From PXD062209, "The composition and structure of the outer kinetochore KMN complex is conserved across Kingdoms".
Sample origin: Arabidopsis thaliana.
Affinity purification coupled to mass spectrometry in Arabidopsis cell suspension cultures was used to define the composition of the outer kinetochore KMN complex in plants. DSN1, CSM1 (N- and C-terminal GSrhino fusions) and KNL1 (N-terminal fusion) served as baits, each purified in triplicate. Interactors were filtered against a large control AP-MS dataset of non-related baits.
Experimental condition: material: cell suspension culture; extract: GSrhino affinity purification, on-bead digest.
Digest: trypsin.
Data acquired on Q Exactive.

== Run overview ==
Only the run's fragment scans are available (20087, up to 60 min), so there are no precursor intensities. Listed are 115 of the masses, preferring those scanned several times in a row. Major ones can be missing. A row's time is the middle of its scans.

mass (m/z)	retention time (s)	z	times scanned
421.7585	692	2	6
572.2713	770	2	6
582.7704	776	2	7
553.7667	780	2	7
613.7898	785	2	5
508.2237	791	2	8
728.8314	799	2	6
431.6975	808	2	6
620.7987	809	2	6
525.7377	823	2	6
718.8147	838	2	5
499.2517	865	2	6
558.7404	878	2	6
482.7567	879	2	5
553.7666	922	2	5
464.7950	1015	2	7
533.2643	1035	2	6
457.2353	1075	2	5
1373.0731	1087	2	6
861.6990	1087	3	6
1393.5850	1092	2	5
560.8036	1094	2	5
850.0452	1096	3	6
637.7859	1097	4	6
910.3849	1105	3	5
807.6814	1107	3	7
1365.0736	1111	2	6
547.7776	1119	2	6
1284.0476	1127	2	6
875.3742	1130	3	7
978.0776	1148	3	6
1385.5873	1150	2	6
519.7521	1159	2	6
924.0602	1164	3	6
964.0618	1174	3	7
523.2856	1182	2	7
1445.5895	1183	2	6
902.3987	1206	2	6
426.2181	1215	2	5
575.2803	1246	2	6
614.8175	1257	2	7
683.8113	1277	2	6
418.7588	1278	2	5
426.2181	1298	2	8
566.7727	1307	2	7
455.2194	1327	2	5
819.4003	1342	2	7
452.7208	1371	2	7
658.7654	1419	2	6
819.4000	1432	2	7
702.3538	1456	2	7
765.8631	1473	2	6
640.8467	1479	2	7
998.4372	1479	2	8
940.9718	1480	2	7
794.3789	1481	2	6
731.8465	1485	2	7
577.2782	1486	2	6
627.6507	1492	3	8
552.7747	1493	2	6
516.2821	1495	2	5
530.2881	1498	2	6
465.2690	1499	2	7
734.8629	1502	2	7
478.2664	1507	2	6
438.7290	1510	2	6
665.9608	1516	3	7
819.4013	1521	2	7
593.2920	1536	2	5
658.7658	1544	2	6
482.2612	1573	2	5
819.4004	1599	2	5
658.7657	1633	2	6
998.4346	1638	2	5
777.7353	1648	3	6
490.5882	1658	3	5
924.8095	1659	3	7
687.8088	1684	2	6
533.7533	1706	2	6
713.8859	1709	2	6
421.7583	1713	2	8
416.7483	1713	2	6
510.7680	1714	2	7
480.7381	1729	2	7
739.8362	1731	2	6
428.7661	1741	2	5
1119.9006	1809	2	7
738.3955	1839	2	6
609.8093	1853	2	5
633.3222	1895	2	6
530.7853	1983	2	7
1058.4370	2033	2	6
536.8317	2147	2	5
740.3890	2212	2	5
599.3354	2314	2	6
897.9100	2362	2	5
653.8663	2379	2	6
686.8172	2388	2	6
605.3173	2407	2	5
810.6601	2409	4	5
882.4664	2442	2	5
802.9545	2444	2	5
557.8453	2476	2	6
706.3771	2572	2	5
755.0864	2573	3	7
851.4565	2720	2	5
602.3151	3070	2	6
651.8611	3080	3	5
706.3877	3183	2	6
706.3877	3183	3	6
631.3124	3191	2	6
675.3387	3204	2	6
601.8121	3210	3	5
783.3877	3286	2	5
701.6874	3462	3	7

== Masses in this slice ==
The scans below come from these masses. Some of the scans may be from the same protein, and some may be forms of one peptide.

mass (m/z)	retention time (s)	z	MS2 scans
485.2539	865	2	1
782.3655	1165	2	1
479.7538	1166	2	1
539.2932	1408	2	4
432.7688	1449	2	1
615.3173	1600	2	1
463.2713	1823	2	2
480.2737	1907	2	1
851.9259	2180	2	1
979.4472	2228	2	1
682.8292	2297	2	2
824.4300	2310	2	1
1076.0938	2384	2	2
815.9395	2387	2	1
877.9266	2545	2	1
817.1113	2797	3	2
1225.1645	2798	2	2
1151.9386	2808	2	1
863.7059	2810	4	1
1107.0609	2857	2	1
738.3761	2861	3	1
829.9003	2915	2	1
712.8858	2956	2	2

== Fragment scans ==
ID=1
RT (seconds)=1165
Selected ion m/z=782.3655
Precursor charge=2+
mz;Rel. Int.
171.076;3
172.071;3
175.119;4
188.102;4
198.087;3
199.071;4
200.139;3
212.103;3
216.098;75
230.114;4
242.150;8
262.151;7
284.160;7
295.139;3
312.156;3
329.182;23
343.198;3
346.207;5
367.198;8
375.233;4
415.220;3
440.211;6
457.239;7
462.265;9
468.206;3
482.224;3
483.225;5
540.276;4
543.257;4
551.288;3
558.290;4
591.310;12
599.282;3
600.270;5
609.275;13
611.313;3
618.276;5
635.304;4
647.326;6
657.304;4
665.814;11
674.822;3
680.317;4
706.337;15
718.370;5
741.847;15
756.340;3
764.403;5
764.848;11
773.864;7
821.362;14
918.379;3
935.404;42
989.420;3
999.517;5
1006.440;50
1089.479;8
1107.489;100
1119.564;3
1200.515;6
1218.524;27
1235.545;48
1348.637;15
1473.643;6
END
Matched peaks: 175.12 y1 +R, 262.15 y2 +S, 375.23 y3 +L, 462.27 y4 +S, 591.31 y5 +E, 706.34 y6 +D, 821.36 y7 +D, 935.40 y8 +N, 468.21 y8++, 1006.44 y9 +A, 1107.49 y10 +T, 1235.55 y11 +Q, 618.28 y11++, 1348.64 y12 +I, 674.82 y12++, 216.10 b2 +TN, 329.18 b3 +I, 457.24 b4 +Q, 558.29 b5 +T, 918.38 y8-NH3, 989.42 y9-NH3, 1089.48 y10-H2O, 1218.52 y11-NH3, 609.28 y11-H2O++, 665.81 y12-H2O++, 198.09 b2-H2O, 199.07 b2-NH3, 312.16 b3-NH3, 440.21 b4-NH3, 540.28 b5-H2O, 611.31 b6-H2O, 188.10 a2, 212.10 QT-H2O internal, 230.11 QT internal, 242.15 IQ internal, 343.20 IQT internal
Rank 1: TNIQTANDDESLSR, 99%
Protein: AP-3 complex subunit delta (DELTA-ADR, Q9C744)

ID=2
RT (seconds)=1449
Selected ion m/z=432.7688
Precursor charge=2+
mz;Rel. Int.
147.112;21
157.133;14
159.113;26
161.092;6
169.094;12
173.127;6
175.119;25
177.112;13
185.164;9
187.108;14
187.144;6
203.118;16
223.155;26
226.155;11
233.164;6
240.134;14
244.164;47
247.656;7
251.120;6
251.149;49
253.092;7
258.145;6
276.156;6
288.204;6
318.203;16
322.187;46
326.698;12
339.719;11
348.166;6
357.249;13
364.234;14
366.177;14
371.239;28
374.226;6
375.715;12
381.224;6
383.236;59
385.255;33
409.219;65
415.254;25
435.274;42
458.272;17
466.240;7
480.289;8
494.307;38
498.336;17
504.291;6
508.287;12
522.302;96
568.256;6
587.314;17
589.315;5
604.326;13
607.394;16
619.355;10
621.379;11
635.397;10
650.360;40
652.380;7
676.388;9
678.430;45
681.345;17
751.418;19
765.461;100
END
Matched peaks: 147.11 y1 +K, 244.16 y2 +P, 357.25 y3 +I, 494.31 y4 +H, 247.66 y4++, 607.39 y5 +I, 678.43 y6 +A, 339.72 y6++, 765.46 y7 +S, 383.24 y7++, 187.11 b2 +VS, 258.15 b3 +A, 508.29 b5 +IH, 621.38 b6 +I, 226.16 y2-H2O, 374.23 y7-H2O++, 169.09 b2-H2O, 240.13 b3-H2O, 159.11 a2, 480.29 a5, 322.19 AIH internal, 364.23 IHI internal, 409.22 SAIH internal, 435.27 AIHI internal
Rank 1: VSAIHIPK, 99%
Protein: hypothetical protein (AT9943_LOCUS9383, A0A7G2EKA0)

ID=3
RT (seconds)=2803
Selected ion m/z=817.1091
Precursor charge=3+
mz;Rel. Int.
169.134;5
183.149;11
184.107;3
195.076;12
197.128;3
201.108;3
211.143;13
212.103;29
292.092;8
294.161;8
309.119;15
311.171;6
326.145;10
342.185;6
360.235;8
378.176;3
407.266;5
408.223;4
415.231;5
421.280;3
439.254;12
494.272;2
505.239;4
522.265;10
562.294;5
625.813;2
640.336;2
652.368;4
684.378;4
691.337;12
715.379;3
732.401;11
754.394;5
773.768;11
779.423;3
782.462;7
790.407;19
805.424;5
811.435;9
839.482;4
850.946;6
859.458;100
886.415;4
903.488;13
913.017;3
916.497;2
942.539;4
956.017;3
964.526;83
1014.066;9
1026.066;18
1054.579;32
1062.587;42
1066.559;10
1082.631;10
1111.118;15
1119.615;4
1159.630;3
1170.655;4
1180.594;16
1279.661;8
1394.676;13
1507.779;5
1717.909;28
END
Matched peaks: 360.24 y3 +GRK, 562.29 y5 +SD, 691.34 y6 +E, 790.41 y7 +V, 903.49 y8 +L, 1066.56 y9 +Y, 1180.59 y10 +N, 1279.66 y11 +V, 640.34 y11++, 1507.78 y13 +ID, 754.39 y13++, 1717.91 y15 +PL, 859.46 y15++, 964.53 y17++ +PI, 1014.07 y18++ +V, 1062.59 y19++ +P, 1119.62 y20++ +N, 212.10 b2 +NP, 326.15 b3 +N, 522.27 b5 +PV, 732.40 b7 +PI, 942.54 b9 +PL, 1170.66 b11 +ID, 850.95 y15-NH3++, 956.02 y17-NH3++, 1159.63 y21-NH3++, 195.08 b2-NH3, 309.12 b3-NH3, 505.24 b5-NH3, 715.38 b7-NH3, 184.11 a2, 494.27 a5, 811.44 precursor-NH3+++, 169.13 PV-CO internal, 183.15 PI-CO internal, 197.13 PV internal, 211.14 PI internal, 311.17 NPV internal, 407.27 PVPI internal, 408.22 PNPV internal, 421.28 PIPL internal, 439.25 PLID internal, 652.37 PLIDVN internal
Rank 1: NPNPVPIPLIDVNYLVESDGRK, 99%
Protein: hypothetical protein (AT9943_LOCUS9383, A0A7G2EKA0)

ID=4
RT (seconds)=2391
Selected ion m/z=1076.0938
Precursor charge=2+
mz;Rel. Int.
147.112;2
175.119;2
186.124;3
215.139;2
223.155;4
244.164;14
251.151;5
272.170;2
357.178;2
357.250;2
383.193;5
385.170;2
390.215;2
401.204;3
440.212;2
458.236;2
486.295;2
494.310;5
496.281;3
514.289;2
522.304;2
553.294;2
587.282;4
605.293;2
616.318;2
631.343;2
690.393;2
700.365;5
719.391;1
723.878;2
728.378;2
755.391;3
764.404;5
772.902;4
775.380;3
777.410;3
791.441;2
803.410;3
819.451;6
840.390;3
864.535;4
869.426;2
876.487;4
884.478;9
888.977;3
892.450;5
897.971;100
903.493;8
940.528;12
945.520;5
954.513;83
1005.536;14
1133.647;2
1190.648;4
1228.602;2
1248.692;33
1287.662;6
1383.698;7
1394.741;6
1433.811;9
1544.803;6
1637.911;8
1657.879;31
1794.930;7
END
Compared with scan 2, this peptide measures about 1286.65 Da heavier. Shared peaks include scan 2's y1, y2, y3 and y4. Moved by the same mass: scan 2's b3 to 1544.80 (b16 here), b5 to 1794.93 (b18 here).
Matched peaks: 147.11 y1 +K, 244.16 y2 +P, 357.25 y3 +I, 494.31 y4 +H, 864.54 y8, 1248.69 y12, 1433.81 y14 +GK, 1637.91 y16 +GF, 819.45 y16++, 401.20 b4, 514.29 b5 +I, 903.49 b9, 1287.66 b13, 1544.80 b16 +VSA, 772.90 b16++, 1657.88 b17 +I, 1794.93 b18 +H, 897.97 b18++, 954.51 b19++ +I, 1133.65 y11-H2O, 383.19 b4-H2O, 496.28 b5-H2O, 553.29 b6-H2O, 700.37 b7-H2O, 728.38 b15-H2O++, 888.98 b18-H2O++, 945.52 b19-H2O++, 215.14 a2, 486.30 a5, 186.12 GK internal, 223.16 IH-CO internal, 251.15 IH internal, 385.17 PTAD internal, 390.22 GFGK internal
Rank 1: LEGTIGFGKPTADVSAIHIPK, 99%
Protein: hypothetical protein (AT9943_LOCUS9383, A0A7G2EKA0)

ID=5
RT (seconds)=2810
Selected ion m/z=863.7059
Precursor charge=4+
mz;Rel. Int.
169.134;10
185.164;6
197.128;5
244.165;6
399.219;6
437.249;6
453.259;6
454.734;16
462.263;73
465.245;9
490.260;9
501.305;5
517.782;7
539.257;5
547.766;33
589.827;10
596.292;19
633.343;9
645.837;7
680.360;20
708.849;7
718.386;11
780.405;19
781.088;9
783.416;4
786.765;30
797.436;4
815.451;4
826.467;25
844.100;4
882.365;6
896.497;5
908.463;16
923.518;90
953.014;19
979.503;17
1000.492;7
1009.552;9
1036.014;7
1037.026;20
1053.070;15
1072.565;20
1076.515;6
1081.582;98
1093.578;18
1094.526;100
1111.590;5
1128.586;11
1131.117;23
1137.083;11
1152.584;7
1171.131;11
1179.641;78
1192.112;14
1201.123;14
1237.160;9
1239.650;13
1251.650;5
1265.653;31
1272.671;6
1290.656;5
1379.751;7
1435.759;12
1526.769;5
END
Matched peaks: 244.17 y2 +PK, 501.31 y4 +EK, 826.47 y7 +PVE, 923.52 y8 +P, 462.26 y8++, 1179.64 y10 +QQ, 1379.75 y12 +LS, 815.45 y14++ +HL, 953.01 y16++ +FQ, 1009.55 y17++ +I, 1053.07 y18++ +S, 1081.58 y19++ +G, 1131.12 y20++ +V, 786.77 y21+++ +P, 1237.16 y22++ +D, 1272.67 y23++ +A, 465.25 b4, 633.34 b6 +PA, 780.41 b7 +F, 908.46 b8 +Q, 454.73 b8++, 979.50 b9 +A, 1094.53 b10 +D, 547.77 b10++, 596.29 b11++ +P, 1290.66 b12 +V, 1037.03 b19++, 1093.58 b20++ +L, 1137.08 b21++ +S, 1201.12 b22++ +Q, 453.26 y8-H2O++, 517.78 y9-NH3++, 1072.57 y19-H2O++, 1171.13 y21-NH3++, 1076.52 b10-H2O, 539.26 b10-NH3++, 708.85 b14-H2O++, 1128.59 b21-NH3++, 1192.11 b22-H2O++, 185.16 a2, 437.25 a4, 169.13 PV-CO internal, 197.13 PV internal, 680.36 PPVEEK internal
Rank 1: VLDHPAFQADPVGSIFQHLLSQQPPVEEKPK, 99%
Protein: hypothetical protein (At2g01640, A0A178VZL7)

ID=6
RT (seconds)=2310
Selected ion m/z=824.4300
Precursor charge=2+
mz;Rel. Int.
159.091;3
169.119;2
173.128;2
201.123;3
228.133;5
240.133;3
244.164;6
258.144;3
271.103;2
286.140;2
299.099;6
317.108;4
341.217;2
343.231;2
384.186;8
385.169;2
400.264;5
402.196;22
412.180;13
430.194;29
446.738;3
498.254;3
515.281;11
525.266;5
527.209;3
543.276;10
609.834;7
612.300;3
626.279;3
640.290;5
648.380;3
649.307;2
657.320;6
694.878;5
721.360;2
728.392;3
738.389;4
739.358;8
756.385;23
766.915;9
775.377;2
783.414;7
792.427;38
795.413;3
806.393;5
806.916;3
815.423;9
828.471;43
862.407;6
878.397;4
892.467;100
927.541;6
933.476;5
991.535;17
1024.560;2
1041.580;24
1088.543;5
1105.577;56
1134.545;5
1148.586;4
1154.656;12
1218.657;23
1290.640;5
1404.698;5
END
Matched peaks: 244.16 y2 +PK, 400.26 y3 +R, 648.38 y5 +TF, 795.41 y6 +M(+15.99), 892.47 y7 +P, 446.74 y7++, 991.54 y8 +V, 1105.58 y9 +N, 1218.66 y10 +I, 609.83 y10++, 694.88 y12++ +GL, 766.92 y14++ +GS, 317.11 b4, 430.19 b5 +L, 543.28 b6 +I, 657.32 b7 +N, 756.39 b8 +V, 1404.70 b13, 828.47 y7-CH4SO, 927.54 y8-CH4SO, 1041.58 y9-CH4SO, 1088.54 y9-NH3, 1154.66 y10-CH4SO, 299.10 b4-H2O, 412.18 b5-H2O, 525.27 b6-H2O, 640.29 b7-NH3, 739.36 b8-NH3, 402.20 a5, 515.28 a6, 728.39 a8, 792.43 precursor-CH4SO++, 815.42 precursor-H2O++, 228.13 IN internal, 240.13 SGL-H2O internal, 258.14 SGL internal, 341.22 LIN internal, 649.31 PM(+15.99)TFR internal
Rank 1: N(+0.98)GSGLINVPM(+15.99)TFRPK, 99%
Protein: hypothetical protein (AT9943_LOCUS9383, A0A7G2EKA0)

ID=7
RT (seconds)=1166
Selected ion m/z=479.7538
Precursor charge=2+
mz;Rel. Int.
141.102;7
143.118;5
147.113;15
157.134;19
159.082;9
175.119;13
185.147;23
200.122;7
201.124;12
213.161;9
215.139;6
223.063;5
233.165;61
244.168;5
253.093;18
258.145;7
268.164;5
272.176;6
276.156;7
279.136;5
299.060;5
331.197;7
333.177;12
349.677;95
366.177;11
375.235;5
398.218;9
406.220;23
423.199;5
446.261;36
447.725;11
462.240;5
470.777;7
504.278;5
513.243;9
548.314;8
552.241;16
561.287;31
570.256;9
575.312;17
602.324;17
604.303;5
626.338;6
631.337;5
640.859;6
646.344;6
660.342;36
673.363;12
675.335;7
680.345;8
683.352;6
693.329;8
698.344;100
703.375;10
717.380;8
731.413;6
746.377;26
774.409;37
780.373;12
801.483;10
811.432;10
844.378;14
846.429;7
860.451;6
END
Matched peaks: 147.11 y1 +K, 276.16 y2 +E, 333.18 y3 +G, 446.26 y4 +I, 561.29 y5 +D, 698.34 y6 +H, 349.68 y6++, 811.43 y7 +I, 406.22 y7++, 398.22 b3 +FIH, 513.24 b4 +D, 683.35 b6 +IG, 258.15 y2-H2O, 233.17 a2, 253.09 HD internal, 366.18 IHD internal, 423.20 HDIG internal
Rank 1: FIHDIGEK, 99%
Protein: hypothetical protein (AT9943_LOCUS9383, A0A7G2EKA0)

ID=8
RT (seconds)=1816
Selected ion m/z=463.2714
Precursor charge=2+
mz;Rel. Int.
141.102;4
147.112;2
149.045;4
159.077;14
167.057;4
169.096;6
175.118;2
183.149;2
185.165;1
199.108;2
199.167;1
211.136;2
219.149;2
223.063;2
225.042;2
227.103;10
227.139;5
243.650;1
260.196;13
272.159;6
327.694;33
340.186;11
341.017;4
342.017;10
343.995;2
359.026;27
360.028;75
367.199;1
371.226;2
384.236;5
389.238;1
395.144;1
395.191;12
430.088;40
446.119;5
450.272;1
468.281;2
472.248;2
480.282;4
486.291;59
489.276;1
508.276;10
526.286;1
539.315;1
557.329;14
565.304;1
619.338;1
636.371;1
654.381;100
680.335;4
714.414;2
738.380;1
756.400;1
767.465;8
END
Matched peaks: 147.11 y1 +K, 260.20 y2 +L, 389.24 y3 +E, 486.29 y4 +P, 243.65 y4++, 557.33 y5 +A, 654.38 y6 +P, 327.69 y6++, 767.47 y7 +L, 384.24 y7++, 159.08 b2 +SA, 272.16 b3 +L, 371.23 y3-H2O, 468.28 y4-H2O, 539.32 y5-H2O, 636.37 y6-H2O, 141.10 PA-CO internal, 169.10 PA internal, 199.11 PE-CO internal, 227.10 PE internal, 340.19 PEL internal, 395.19 PAPE internal, 508.28 PAPEL internal
Rank 1: SALPAPELK, 99%
Protein: hypothetical protein (At2g01640, A0A178VZL7)

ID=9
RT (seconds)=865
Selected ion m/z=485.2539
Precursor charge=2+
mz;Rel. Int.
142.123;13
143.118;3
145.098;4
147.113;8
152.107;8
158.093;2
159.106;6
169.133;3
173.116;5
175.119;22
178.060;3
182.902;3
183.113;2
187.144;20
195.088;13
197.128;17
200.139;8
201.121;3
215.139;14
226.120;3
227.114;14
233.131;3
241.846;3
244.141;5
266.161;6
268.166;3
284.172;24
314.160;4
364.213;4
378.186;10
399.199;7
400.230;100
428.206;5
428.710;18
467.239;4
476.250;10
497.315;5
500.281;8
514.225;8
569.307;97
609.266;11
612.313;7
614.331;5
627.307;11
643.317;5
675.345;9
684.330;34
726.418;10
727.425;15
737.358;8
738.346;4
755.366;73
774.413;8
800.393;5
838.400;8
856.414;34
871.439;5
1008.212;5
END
Matched peaks: 147.11 y1 +K, 284.17 y2 +H, 399.20 y3 +D, 514.23 y4 +D, 627.31 y5 +I, 314.16 y5++, 684.33 y6 +G, 755.37 y7 +A, 378.19 y7++, 856.41 y8 +T, 428.71 y8++, 215.14 b2 +LT, 266.16 y2-H2O, 737.36 y7-H2O, 738.35 y7-NH3, 838.40 y8-H2O, 197.13 b2-H2O, 268.17 b3-H2O, 187.14 a2, 476.25 precursor-H2O++
Rank 1: LTAGIDDHK, 99%
Protein: E3 ubiquitin-protein ligase UPL3 (UPL3, Q6WWW4)

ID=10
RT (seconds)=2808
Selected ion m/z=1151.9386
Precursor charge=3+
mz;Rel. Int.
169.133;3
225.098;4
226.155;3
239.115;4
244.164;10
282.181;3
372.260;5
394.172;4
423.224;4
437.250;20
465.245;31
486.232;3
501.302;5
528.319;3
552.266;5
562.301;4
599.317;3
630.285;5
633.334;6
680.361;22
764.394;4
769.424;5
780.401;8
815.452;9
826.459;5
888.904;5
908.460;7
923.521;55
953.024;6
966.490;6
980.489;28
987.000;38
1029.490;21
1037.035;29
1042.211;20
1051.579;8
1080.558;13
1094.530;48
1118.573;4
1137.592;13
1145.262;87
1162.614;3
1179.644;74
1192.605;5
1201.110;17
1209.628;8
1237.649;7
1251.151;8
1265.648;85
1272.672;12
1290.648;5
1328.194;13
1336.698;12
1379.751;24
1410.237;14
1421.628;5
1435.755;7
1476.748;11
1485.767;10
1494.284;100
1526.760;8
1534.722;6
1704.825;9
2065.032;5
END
Matched peaks: 244.16 y2 +PK, 372.26 y3 +K, 501.30 y4 +E, 826.46 y7 +PVE, 923.52 y8 +P, 1051.58 y9 +Q, 1179.64 y10 +Q, 1379.75 y12 +LS, 815.45 y14++ +HL, 953.02 y16++ +FQ, 1272.67 y23++, 1336.70 y24++ +Q, 1410.24 y25++ +F, 1494.28 y27++ +PA, 1042.21 y28+++ +H, 1080.56 y29+++ +D, 465.25 b4, 562.30 b5 +P, 633.33 b6 +A, 780.40 b7 +F, 908.46 b8 +Q, 1094.53 b10 +AD, 1290.65 b12 +PV, 980.49 b18++, 1037.04 b19++ +L, 1201.11 b22++ +LSQ, 226.16 y2-H2O, 1162.61 y10-NH3, 1328.19 y24-NH3++, 1485.77 y27-NH3++, 1192.61 b22-NH3++, 437.25 a4, 1145.26 precursor-H2O+++, 423.22 PPVE internal, 552.27 PPVEE internal, 630.29 PAFQAD internal, 680.36 PPVEEK internal
Rank 1: VLDHPAFQADPVGSIFQHLLSQQPPVEEKPK at M+2, 98%
Protein: hypothetical protein (At2g01640, A0A178VZL7)

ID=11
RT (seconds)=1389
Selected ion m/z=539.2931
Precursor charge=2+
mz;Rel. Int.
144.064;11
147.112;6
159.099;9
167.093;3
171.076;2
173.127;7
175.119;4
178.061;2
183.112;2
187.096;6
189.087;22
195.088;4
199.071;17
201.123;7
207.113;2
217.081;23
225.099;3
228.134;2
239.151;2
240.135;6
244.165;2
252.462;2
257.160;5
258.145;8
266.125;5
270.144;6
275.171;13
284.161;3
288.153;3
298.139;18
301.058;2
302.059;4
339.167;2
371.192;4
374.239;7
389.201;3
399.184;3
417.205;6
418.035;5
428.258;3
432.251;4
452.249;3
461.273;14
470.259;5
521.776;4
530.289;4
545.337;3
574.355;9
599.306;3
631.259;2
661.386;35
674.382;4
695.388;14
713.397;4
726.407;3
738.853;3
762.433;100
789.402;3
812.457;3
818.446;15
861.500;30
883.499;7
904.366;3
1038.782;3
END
Matched peaks: 147.11 y1 +K, 275.17 y2 +Q, 374.24 y3 +V, 461.27 y4 +S, 574.36 y5 +L, 661.39 y6 +S, 762.43 y7 +T, 861.50 y8 +V, 217.08 b2 +DT, 257.16 y2-H2O, 258.15 y2-NH3, 199.07 b2-H2O, 298.14 b3-H2O, 399.18 b4-H2O, 599.31 b6-H2O, 189.09 a2, 288.15 a3, 530.29 precursor-H2O++, 173.13 TV-CO internal, 183.11 TV-H2O internal, 201.12 TV internal, 228.13 VQ internal, 389.20 TVTS internal
Rank 1: DTVTSLSVQK, 99%
Protein: hypothetical protein (At2g01640, A0A178VZL7)

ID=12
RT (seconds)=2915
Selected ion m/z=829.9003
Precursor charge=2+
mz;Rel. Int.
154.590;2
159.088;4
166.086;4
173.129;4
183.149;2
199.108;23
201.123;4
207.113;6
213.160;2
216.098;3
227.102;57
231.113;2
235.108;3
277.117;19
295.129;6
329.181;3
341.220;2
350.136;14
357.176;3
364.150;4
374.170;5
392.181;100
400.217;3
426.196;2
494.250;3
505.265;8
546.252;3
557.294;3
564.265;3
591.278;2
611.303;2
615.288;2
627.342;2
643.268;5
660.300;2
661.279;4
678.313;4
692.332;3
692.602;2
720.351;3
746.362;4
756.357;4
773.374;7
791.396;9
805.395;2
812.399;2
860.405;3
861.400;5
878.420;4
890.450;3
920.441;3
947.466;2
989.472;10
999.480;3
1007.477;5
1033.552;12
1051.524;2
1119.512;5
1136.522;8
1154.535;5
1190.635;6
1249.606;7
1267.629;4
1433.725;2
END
Matched peaks: 166.09 y1 +F, 295.13 y2 +E, 392.18 y3 +P, 505.27 y4 +L, 235.11 b2 +AY, 350.14 b3 +D, 564.27 b5 +LT, 678.31 b6 +N, 791.40 b7 +L, 878.42 b8 +S, 1007.48 b9 +E, 1154.54 b10 +F, 1267.63 b11 +L, 277.12 y2-H2O, 374.17 y3-H2O, 546.25 b5-H2O, 660.30 b6-H2O, 661.28 b6-NH3, 773.37 b7-H2O, 860.41 b8-H2O, 861.40 b8-NH3, 1136.52 b10-H2O, 1249.61 b11-H2O, 207.11 a2, 173.13 LS-CO internal, 199.11 PE-CO internal, 201.12 LS internal, 216.10 TN internal, 227.10 PE internal, 329.18 LTN internal, 364.15 SEF internal
Rank 1: AYDLTNLSEFLPEF, 99%
Protein: hypothetical protein (At2g01640, A0A178VZL7)

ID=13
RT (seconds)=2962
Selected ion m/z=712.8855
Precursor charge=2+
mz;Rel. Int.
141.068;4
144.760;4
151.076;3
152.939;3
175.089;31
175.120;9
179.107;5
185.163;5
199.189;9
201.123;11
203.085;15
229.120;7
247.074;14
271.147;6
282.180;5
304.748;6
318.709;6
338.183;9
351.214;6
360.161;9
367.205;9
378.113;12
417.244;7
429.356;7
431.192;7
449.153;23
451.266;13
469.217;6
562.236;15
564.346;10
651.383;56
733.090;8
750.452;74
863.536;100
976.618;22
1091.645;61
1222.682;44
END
Matched peaks: 175.12 y1 +R, 338.18 y2 +Y, 451.27 y3 +I, 564.35 y4 +L, 651.38 y5 +S, 750.45 y6 +V, 863.54 y7 +L, 976.62 y8 +I, 1091.65 y9 +D, 1222.68 y10 +M, 203.09 b2 +AM, 449.15 b4 +MD, 562.24 b5 +I, 175.09 a2, 201.12 SL internal, 229.12 DI internal, 247.07 MD internal, 360.16 MDI internal, 378.11 MMD internal
Rank 1: AMMDILVSLIYR, 99%
Protein: Eukaryotic translation initiation factor 3 subunit C (TIF3C1, O49160)

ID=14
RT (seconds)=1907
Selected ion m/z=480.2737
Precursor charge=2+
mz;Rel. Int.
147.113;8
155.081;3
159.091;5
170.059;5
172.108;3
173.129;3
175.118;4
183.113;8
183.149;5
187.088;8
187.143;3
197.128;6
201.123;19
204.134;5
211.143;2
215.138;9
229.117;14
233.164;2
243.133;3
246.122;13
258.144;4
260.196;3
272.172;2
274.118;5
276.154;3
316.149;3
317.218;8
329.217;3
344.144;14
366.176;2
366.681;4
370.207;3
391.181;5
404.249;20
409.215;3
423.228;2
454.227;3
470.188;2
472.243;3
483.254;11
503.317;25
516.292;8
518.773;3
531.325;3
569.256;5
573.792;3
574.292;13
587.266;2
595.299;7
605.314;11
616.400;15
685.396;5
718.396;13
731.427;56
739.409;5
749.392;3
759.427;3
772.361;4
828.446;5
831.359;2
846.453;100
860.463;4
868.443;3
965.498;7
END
Matched peaks: 147.11 y1 +K, 260.20 y2 +I, 317.22 y3 +G, 404.25 y4 +S, 503.32 y5 +V, 616.40 y6 +I, 731.43 y7 +D, 846.45 y8 +D, 229.12 b2 +ID, 344.14 b3 +D, 828.45 y8-H2O, 201.12 a2, 316.15 a3, 258.14 SGI internal
Rank 1: IDDIVSGIK, 99%
Protein: T-complex protein 1 subunit gamma (CCT3, Q84WV1)

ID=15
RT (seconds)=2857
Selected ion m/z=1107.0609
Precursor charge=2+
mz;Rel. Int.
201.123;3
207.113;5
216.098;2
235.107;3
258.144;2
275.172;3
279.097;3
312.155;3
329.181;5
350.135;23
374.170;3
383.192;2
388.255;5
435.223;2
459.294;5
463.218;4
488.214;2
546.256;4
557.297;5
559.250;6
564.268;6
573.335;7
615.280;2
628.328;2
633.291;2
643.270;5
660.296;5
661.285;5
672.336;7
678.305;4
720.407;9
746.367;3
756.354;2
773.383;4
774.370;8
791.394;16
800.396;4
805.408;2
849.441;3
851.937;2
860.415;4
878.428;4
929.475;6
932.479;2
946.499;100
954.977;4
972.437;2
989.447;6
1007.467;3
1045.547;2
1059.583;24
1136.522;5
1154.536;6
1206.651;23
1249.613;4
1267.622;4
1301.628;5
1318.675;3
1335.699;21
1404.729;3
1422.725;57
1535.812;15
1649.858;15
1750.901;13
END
Against scan 12, the neutral mass is about 554.32 Da heavier. The peaks in common include that scan's b3, b5, b6, b7, b8, b9, b10 and b11. Moved by the same mass: scan 12's y1 to 720.41 (y6 here), y2 to 849.44 (y7 here), y3 to 946.50 (y8 here), y4 to 1059.58 (y9 here).
Matched peaks: 275.17 y2 +QK, 388.26 y3 +L, 459.29 y4 +A, 573.34 y5 +N, 720.41 y6 +F, 849.44 y7 +E, 946.50 y8 +P, 1059.58 y9 +L, 1206.65 y10 +F, 1335.70 y11 +E, 1422.73 y12 +S, 1535.81 y13 +L, 1649.86 y14 +N, 1750.90 y15 +T, 235.11 b2 +AY, 350.14 b3 +D, 463.22 b4 +L, 564.27 b5 +T, 678.31 b6 +N, 791.39 b7 +L, 878.43 b8 +S, 1007.47 b9 +E, 1154.54 b10 +F, 1267.62 b11 +L, 258.14 y2-NH3, 929.48 y8-NH3, 1318.68 y11-NH3, 1404.73 y12-H2O, 546.26 b5-H2O, 660.30 b6-H2O, 661.29 b6-NH3, 773.38 b7-H2O, 774.37 b7-NH3, 860.42 b8-H2O, 989.45 b9-H2O, 1136.52 b10-H2O, 1249.61 b11-H2O, 207.11 a2, 435.22 a4, 201.12 LS internal, 216.10 TN internal, 279.10 YD internal, 329.18 LTN internal, 374.17 PEF internal, 488.21 PEFN internal, 559.25 PEFNA internal, 672.34 PEFNAL internal
Rank 1: AYDLTNLSEFLPEFNALQK, 99%
Protein: hypothetical protein (At2g01640, A0A178VZL7)

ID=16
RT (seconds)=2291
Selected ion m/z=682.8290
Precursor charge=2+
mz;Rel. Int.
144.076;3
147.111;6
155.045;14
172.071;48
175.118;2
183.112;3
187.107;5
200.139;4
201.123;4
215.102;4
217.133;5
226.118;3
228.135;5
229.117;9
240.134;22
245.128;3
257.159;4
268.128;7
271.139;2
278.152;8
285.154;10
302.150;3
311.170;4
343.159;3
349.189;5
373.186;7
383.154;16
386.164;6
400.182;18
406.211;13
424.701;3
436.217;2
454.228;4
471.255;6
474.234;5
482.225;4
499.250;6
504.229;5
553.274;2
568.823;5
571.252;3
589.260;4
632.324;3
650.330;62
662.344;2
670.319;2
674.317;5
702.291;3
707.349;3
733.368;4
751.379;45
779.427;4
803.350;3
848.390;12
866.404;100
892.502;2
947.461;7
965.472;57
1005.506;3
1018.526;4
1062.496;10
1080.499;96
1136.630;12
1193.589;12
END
Matched peaks: 147.11 y1 +K, 278.15 y2 +M, 349.19 y3 +A, 406.21 y4 +G, 553.27 y5 +F, 650.33 y6 +P, 751.38 y7 +T, 866.40 y8 +D, 965.47 y9 +V, 1080.50 y10 +D, 1193.59 y11 +I, 172.07 b2 +GN, 285.15 b3 +I, 400.18 b4 +D, 499.25 b5 +V, 733.37 y7-H2O, 848.39 y8-H2O, 424.70 y8-H2O++, 947.46 y9-H2O, 474.23 y9-H2O++, 1062.50 y10-H2O, 155.05 b2-NH3, 268.13 b3-NH3, 383.15 b4-NH3, 482.23 b5-NH3, 144.08 a2, 257.16 a3, 471.26 a5, 674.32 precursor-NH3++, 187.11 DV-CO internal, 200.14 NI-CO internal, 201.12 ID-CO internal, 215.10 DV internal, 217.13 PF-CO internal, 228.14 NI internal, 229.12 ID internal, 245.13 PF internal, 302.15 PFG internal, 343.16 NID internal, 373.19 PFGA internal, 504.23 PFGAM internal
Rank 1: GNIDVDTPFGAMK, 99%
Protein: hypothetical protein (AT9943_LOCUS9383, A0A7G2EKA0)

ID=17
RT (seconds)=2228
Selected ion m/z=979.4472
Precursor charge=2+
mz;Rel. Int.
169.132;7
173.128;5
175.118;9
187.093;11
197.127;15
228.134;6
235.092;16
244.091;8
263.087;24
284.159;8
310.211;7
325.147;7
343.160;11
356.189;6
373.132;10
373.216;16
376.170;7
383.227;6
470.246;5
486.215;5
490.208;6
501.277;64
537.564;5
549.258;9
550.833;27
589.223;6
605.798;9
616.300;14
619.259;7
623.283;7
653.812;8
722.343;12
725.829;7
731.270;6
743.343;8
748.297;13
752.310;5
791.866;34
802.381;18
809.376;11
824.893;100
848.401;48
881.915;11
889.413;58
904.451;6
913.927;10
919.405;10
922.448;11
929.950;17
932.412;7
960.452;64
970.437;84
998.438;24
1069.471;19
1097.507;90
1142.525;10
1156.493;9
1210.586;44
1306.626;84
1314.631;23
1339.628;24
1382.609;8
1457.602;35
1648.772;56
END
Matched peaks: 175.12 y1 +R, 373.22 y3 +PT, 501.28 y4 +Q, 616.30 y5 +D, 802.38 y6 +W, 889.41 y7 +S, 960.45 y8 +A, 1097.51 y9 +H, 549.26 y9++, 1210.59 y10 +L, 605.80 y10++, 1339.63 y11 +E, 791.87 y13++ +NE, 848.40 y14++ +I, 913.93 y15++ +M, 263.09 b2 +MM, 376.17 b3 +I, 490.21 b4 +N, 619.26 b5 +E, 748.30 b6 +E, 998.44 b8 +LH, 1069.47 b9 +A, 1156.49 b10 +S, 1457.60 b12 +WD, 356.19 y3-NH3, 725.83 y12-H2O++, 731.27 b6-NH3, 235.09 a2, 970.44 precursor-H2O++, 228.13 IN internal, 244.09 NE internal, 373.13 NEE internal, 486.22 INEE internal
Rank 1: MMINEELHASWDQPTR, 99%
Protein: Eukaryotic translation initiation factor 3 subunit C (TIF3C1, O49160)
Apparently also in the isolation window: VPLPSSAPASELSPEAYSR [z=2] - 197.13 b2, 310.21 b3, 722.34 y6, 809.38 y7, 1306.63 y12, 1648.77 y16

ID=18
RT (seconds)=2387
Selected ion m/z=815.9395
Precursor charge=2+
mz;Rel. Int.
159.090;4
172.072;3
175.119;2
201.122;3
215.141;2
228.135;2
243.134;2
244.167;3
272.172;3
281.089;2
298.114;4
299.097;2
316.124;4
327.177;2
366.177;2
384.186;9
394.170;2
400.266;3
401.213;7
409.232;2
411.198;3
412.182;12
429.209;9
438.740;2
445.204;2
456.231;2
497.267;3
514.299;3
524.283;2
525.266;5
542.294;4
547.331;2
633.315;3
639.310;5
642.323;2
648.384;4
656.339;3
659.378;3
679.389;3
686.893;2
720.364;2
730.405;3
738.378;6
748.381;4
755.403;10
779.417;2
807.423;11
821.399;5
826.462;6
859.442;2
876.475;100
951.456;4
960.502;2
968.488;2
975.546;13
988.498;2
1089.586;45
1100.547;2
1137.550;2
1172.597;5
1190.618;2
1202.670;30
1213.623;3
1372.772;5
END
Against scan 6, this peptide measures about 16.98 Da lighter. Recurring here: that scan's y2, y3 and y5.
Matched peaks: 244.17 y2 +PK, 400.27 y3 +R, 547.33 y4 +F, 648.38 y5 +T, 779.42 y6 +M, 876.48 y7 +P, 438.74 y7++, 975.55 y8 +V, 1089.59 y9 +N, 1202.67 y10 +I, 1372.77 y12 +GL, 686.89 y12++, 730.41 y13++ +S, 172.07 b2 +NG, 316.12 b4 +SG, 429.21 b5 +L, 542.29 b6 +I, 656.34 b7 +N, 755.40 b8 +V, 859.44 y7-NH3, 298.11 b4-H2O, 299.10 b4-NH3, 411.20 b5-H2O, 412.18 b5-NH3, 524.28 b6-H2O, 525.27 b6-NH3, 639.31 b7-NH3, 738.38 b8-NH3, 401.21 a5, 514.30 a6, 807.42 precursor-NH3++, 228.14 IN internal, 633.32 PMTFR internal
Rank 1: NGSGLINVPMTFRPK, 99%
Protein: hypothetical protein (AT9943_LOCUS9383, A0A7G2EKA0)

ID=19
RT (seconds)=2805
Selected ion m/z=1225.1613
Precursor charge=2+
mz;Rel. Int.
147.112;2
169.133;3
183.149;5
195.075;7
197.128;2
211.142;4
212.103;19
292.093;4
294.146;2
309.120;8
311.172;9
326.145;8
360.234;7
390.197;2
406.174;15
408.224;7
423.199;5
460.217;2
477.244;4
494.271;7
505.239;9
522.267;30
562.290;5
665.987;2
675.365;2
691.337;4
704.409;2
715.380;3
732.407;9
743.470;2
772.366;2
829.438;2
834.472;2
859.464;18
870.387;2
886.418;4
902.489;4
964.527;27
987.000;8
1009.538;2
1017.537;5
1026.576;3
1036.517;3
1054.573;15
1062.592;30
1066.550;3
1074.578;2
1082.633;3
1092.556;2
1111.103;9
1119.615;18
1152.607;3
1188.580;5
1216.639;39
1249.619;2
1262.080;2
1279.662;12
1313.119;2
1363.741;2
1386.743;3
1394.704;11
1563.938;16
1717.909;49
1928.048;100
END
Same neutral mass as scan 3, at another charge and at about the same time. The peaks in common include scan 3's y6, y9, y11, y15, y15++, y17++, y19++ and y20++.
Matched peaks: 147.11 y1 +K, 360.23 y3 +GR, 562.29 y5 +SD, 691.34 y6 +E, 1066.55 y9 +YLV, 1279.66 y11 +VN, 1394.70 y12 +D, 1717.91 y15 +PLI, 859.46 y15++, 1928.05 y17 +PI, 964.53 y17++, 1062.59 y19++ +PV, 1119.62 y20++ +N, 212.10 b2 +NP, 326.15 b3 +N, 423.20 b4 +P, 522.27 b5 +V, 732.41 b7 +PI, 1111.10 y20-NH3++, 195.08 b2-NH3, 309.12 b3-NH3, 406.17 b4-NH3, 505.24 b5-NH3, 715.38 b7-NH3, 494.27 a5, 704.41 a7, 1216.64 precursor-NH3++, 169.13 PV-CO internal, 183.15 PI-CO internal, 197.13 PV internal, 211.14 PI internal, 311.17 NPV internal, 408.22 PNPV internal
Rank 1: NPNPVPIPLIDVNYLVESDGRK, 99%
Protein: hypothetical protein (AT9943_LOCUS9383, A0A7G2EKA0)

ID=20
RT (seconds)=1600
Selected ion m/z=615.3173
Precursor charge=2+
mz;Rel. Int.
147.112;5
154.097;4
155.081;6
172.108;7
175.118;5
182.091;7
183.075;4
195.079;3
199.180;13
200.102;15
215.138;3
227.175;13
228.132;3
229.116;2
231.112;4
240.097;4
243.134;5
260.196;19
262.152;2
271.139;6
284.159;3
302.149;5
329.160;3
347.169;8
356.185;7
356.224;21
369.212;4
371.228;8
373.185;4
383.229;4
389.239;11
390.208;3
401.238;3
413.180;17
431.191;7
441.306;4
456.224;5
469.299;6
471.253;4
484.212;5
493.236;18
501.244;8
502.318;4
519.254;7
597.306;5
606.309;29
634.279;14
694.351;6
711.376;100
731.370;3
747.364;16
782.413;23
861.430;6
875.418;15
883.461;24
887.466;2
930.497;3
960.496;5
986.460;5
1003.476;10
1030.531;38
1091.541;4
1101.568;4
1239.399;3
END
Matched peaks: 175.12 y1 +R, 711.38 y6, 782.41 y7 +A, 883.46 y8 +T, 1030.53 y9 +F, 1101.57 y10 +A, 200.10 b2 +QA, 347.17 b3 +F, 519.25 b5 +TA, 694.35 y6-NH3, 182.09 b2-H2O, 183.08 b2-NH3, 329.16 b3-H2O, 431.19 b4-NH3, 501.24 b5-H2O, 172.11 a2, 606.31 precursor-H2O++
Rank 1: QAFTAPPENVR, 99%
Protein: Eukaryotic translation initiation factor 3 subunit C (TIF3C1, O49160)

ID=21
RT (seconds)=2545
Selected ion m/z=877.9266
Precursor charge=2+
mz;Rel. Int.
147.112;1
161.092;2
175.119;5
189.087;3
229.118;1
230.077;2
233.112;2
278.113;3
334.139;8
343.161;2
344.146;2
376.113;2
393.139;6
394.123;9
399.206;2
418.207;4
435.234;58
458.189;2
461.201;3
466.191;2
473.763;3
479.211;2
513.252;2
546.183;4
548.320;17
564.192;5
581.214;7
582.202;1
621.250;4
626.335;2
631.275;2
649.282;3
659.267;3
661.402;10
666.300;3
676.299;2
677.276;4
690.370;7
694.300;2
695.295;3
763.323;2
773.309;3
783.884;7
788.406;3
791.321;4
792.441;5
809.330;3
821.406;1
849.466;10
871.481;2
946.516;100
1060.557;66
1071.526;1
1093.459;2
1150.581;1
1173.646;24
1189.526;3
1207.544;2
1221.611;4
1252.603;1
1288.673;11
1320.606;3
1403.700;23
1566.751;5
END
Matched peaks: 175.12 y1 +R, 435.23 y3 +PY, 548.32 y4 +I, 661.40 y5 +I, 792.44 y6 +M, 849.47 y7 +G, 946.52 y8 +P, 473.76 y8++, 1060.56 y9 +N, 1173.65 y10 +I, 1288.67 y11 +D, 1403.70 y12 +N(+0.98), 1566.75 y13 +Y, 783.88 y13++, 189.09 b2 +ST, 582.20 b5 +YN(+0.98)D, 695.30 b6 +I, 809.33 b7 +N, 1320.61 b12, 418.21 y3-NH3, 334.14 b3-H2O, 564.19 b5-H2O, 677.28 b6-H2O, 791.32 b7-H2O, 1189.53 b11-H2O, 161.09 a2, 229.12 DI internal, 343.16 DIN internal, 344.15 N(+0.98)DI internal, 394.12 YN(+0.98)D internal, 399.21 PGMI internal, 458.19 N(+0.98)DIN internal
Rank 1: STYN(+0.98)DINPGMIIPYR, 99%
Protein: hypothetical protein (AT9943_LOCUS9383, A0A7G2EKA0)

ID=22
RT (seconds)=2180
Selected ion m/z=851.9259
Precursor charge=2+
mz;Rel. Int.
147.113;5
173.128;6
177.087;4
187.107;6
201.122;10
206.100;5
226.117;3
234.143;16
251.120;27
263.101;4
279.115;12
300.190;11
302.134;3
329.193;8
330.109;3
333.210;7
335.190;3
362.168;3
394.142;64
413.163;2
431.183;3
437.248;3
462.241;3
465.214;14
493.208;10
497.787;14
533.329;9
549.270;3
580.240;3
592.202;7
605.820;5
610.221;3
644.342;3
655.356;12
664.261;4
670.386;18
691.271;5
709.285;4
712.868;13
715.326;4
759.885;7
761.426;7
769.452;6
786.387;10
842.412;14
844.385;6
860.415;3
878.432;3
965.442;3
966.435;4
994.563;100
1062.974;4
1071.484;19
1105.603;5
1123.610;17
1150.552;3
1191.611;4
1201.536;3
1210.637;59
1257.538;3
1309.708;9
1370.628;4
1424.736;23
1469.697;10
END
Matched peaks: 147.11 y1 +K, 234.14 y2 +S, 333.21 y3 +V, 533.33 y5 +SI, 670.39 y6 +H, 769.45 y7 +V, 994.56 y9 +PQ, 497.79 y9++, 1123.61 y10 +E, 1210.64 y11 +S, 605.82 y11++, 1309.71 y12 +V, 655.36 y12++, 1424.74 y13 +D, 712.87 y13++, 279.12 b2 +MF, 394.14 b3 +D, 493.21 b4 +V, 580.24 b5 +S, 709.29 b6 +E, 1257.54 b11, 1370.63 b12 +I, 1469.70 b13 +V, 1105.60 y10-H2O, 691.27 b6-H2O, 251.12 a2, 465.21 a4, 173.13 SI-CO internal, 187.11 VS internal, 201.12 SI internal, 226.12 PQ internal, 263.10 FD internal, 300.19 SIV internal, 302.13 DVS internal, 362.17 FDV internal, 437.25 VHSI internal, 462.24 PQVH internal
Rank 1: MFDVSEPQVHSIVSK, 99%
Protein: Eukaryotic translation initiation factor 3 subunit C (TIF3C1, O49160)

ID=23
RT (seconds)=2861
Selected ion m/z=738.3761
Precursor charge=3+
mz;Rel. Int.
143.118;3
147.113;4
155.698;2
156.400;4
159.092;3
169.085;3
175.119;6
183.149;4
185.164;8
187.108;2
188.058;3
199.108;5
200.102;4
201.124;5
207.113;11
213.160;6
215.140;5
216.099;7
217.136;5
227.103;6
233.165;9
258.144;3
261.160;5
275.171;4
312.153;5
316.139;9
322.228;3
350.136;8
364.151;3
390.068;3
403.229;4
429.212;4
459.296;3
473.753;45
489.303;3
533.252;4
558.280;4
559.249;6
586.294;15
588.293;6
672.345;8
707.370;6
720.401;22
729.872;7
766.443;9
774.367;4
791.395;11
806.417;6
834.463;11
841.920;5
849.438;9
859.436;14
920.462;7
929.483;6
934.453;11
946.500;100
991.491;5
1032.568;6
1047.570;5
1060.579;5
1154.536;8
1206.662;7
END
Same neutral mass as scan 15, at another charge and at about the same time. Shared peaks include that scan's b7, b10, y2, y4, y6, y7, y8 and y10.
Matched peaks: 147.11 y1 +K, 275.17 y2 +Q, 459.30 y4 +AL, 720.40 y6 +FN, 849.44 y7 +E, 946.50 y8 +P, 473.75 y8++, 1206.66 y10 +FL, 350.14 b3 +AYD, 791.40 b7, 1154.54 b10 +SEF, 258.14 y2-NH3, 929.48 y8-NH3, 774.37 b7-NH3, 207.11 a2, 199.11 PE-CO internal, 201.12 LS internal, 215.14 LT internal, 216.10 TN internal, 227.10 PE internal, 233.17 FL-CO internal, 261.16 FL internal, 364.15 SEF internal, 559.25 PEFNA internal
Rank 1: AYDLTNLSEFLPEFNALQK, 99%
Protein: hypothetical protein (At2g01640, A0A178VZL7)

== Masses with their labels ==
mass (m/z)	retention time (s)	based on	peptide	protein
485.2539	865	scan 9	LTAGIDDHK	UPL3
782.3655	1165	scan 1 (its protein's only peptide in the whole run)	TNIQTANDDESLSR	DELTA-ADR (rests on one peptide)
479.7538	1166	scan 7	FIHDIGEK	hypothetical protein (A0A7G2EKA0)
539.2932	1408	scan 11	DTVTSLSVQK	hypothetical protein (A0A178VZL7)
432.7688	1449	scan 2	VSAIHIPK	hypothetical protein (A0A7G2EKA0)
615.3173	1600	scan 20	QAFTAPPENVR	TIF3C1
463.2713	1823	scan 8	SALPAPELK	hypothetical protein (A0A178VZL7)
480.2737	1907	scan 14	IDDIVSGIK	CCT3
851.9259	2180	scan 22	MFDVSEPQVHSIVSK	TIF3C1
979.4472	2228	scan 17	MMINEELHASWDQPTR	TIF3C1
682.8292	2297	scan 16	GNIDVDTPFGAMK	hypothetical protein (A0A7G2EKA0)
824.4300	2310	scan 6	N(+0.98)GSGLINVPM(+15.99)TFRPK	hypothetical protein (A0A7G2EKA0)
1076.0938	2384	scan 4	LEGTIGFGKPTADVSAIHIPK	hypothetical protein (A0A7G2EKA0)
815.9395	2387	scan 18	NGSGLINVPMTFRPK	hypothetical protein (A0A7G2EKA0)
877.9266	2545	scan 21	STYN(+0.98)DINPGMIIPYR	hypothetical protein (A0A7G2EKA0)
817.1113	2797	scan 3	NPNPVPIPLIDVNYLVESDGRK	hypothetical protein (A0A7G2EKA0)
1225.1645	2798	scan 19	NPNPVPIPLIDVNYLVESDGRK	hypothetical protein (A0A7G2EKA0)
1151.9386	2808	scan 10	VLDHPAFQADPVGSIFQHLLSQQPPVEEKPK at M+2	hypothetical protein (A0A178VZL7)
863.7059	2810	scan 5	VLDHPAFQADPVGSIFQHLLSQQPPVEEKPK	hypothetical protein (A0A178VZL7)
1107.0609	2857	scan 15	AYDLTNLSEFLPEFNALQK	hypothetical protein (A0A178VZL7)
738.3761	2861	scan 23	AYDLTNLSEFLPEFNALQK	hypothetical protein (A0A178VZL7)
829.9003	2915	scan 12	AYDLTNLSEFLPEF	hypothetical protein (A0A178VZL7)
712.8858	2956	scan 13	AMMDILVSLIYR	TIF3C1

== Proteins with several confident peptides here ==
- Scans 2, 3, 4, 6, 7, 16, 18, 19 and 21: 7 peptides of hypothetical protein (AT9943_LOCUS9383, A0A7G2EKA0). These scans cover residues 49-77, 93-114, 147-161, 255-269 and 290-302 of its 335 residues.
- Scans 5, 8, 10, 11, 12, 15 and 23: 5 peptides of hypothetical protein (At2g01640, A0A178VZL7). These scans cover residues 30-39, 56-83 and 103-133 of its 156 residues.
- Scans 13, 17, 20 and 22: 4 peptides of Eukaryotic translation initiation factor 3 subunit C (TIF3C1, O49160). These scans cover residues 478-489, 655-665 and 737-767 of its 900 residues.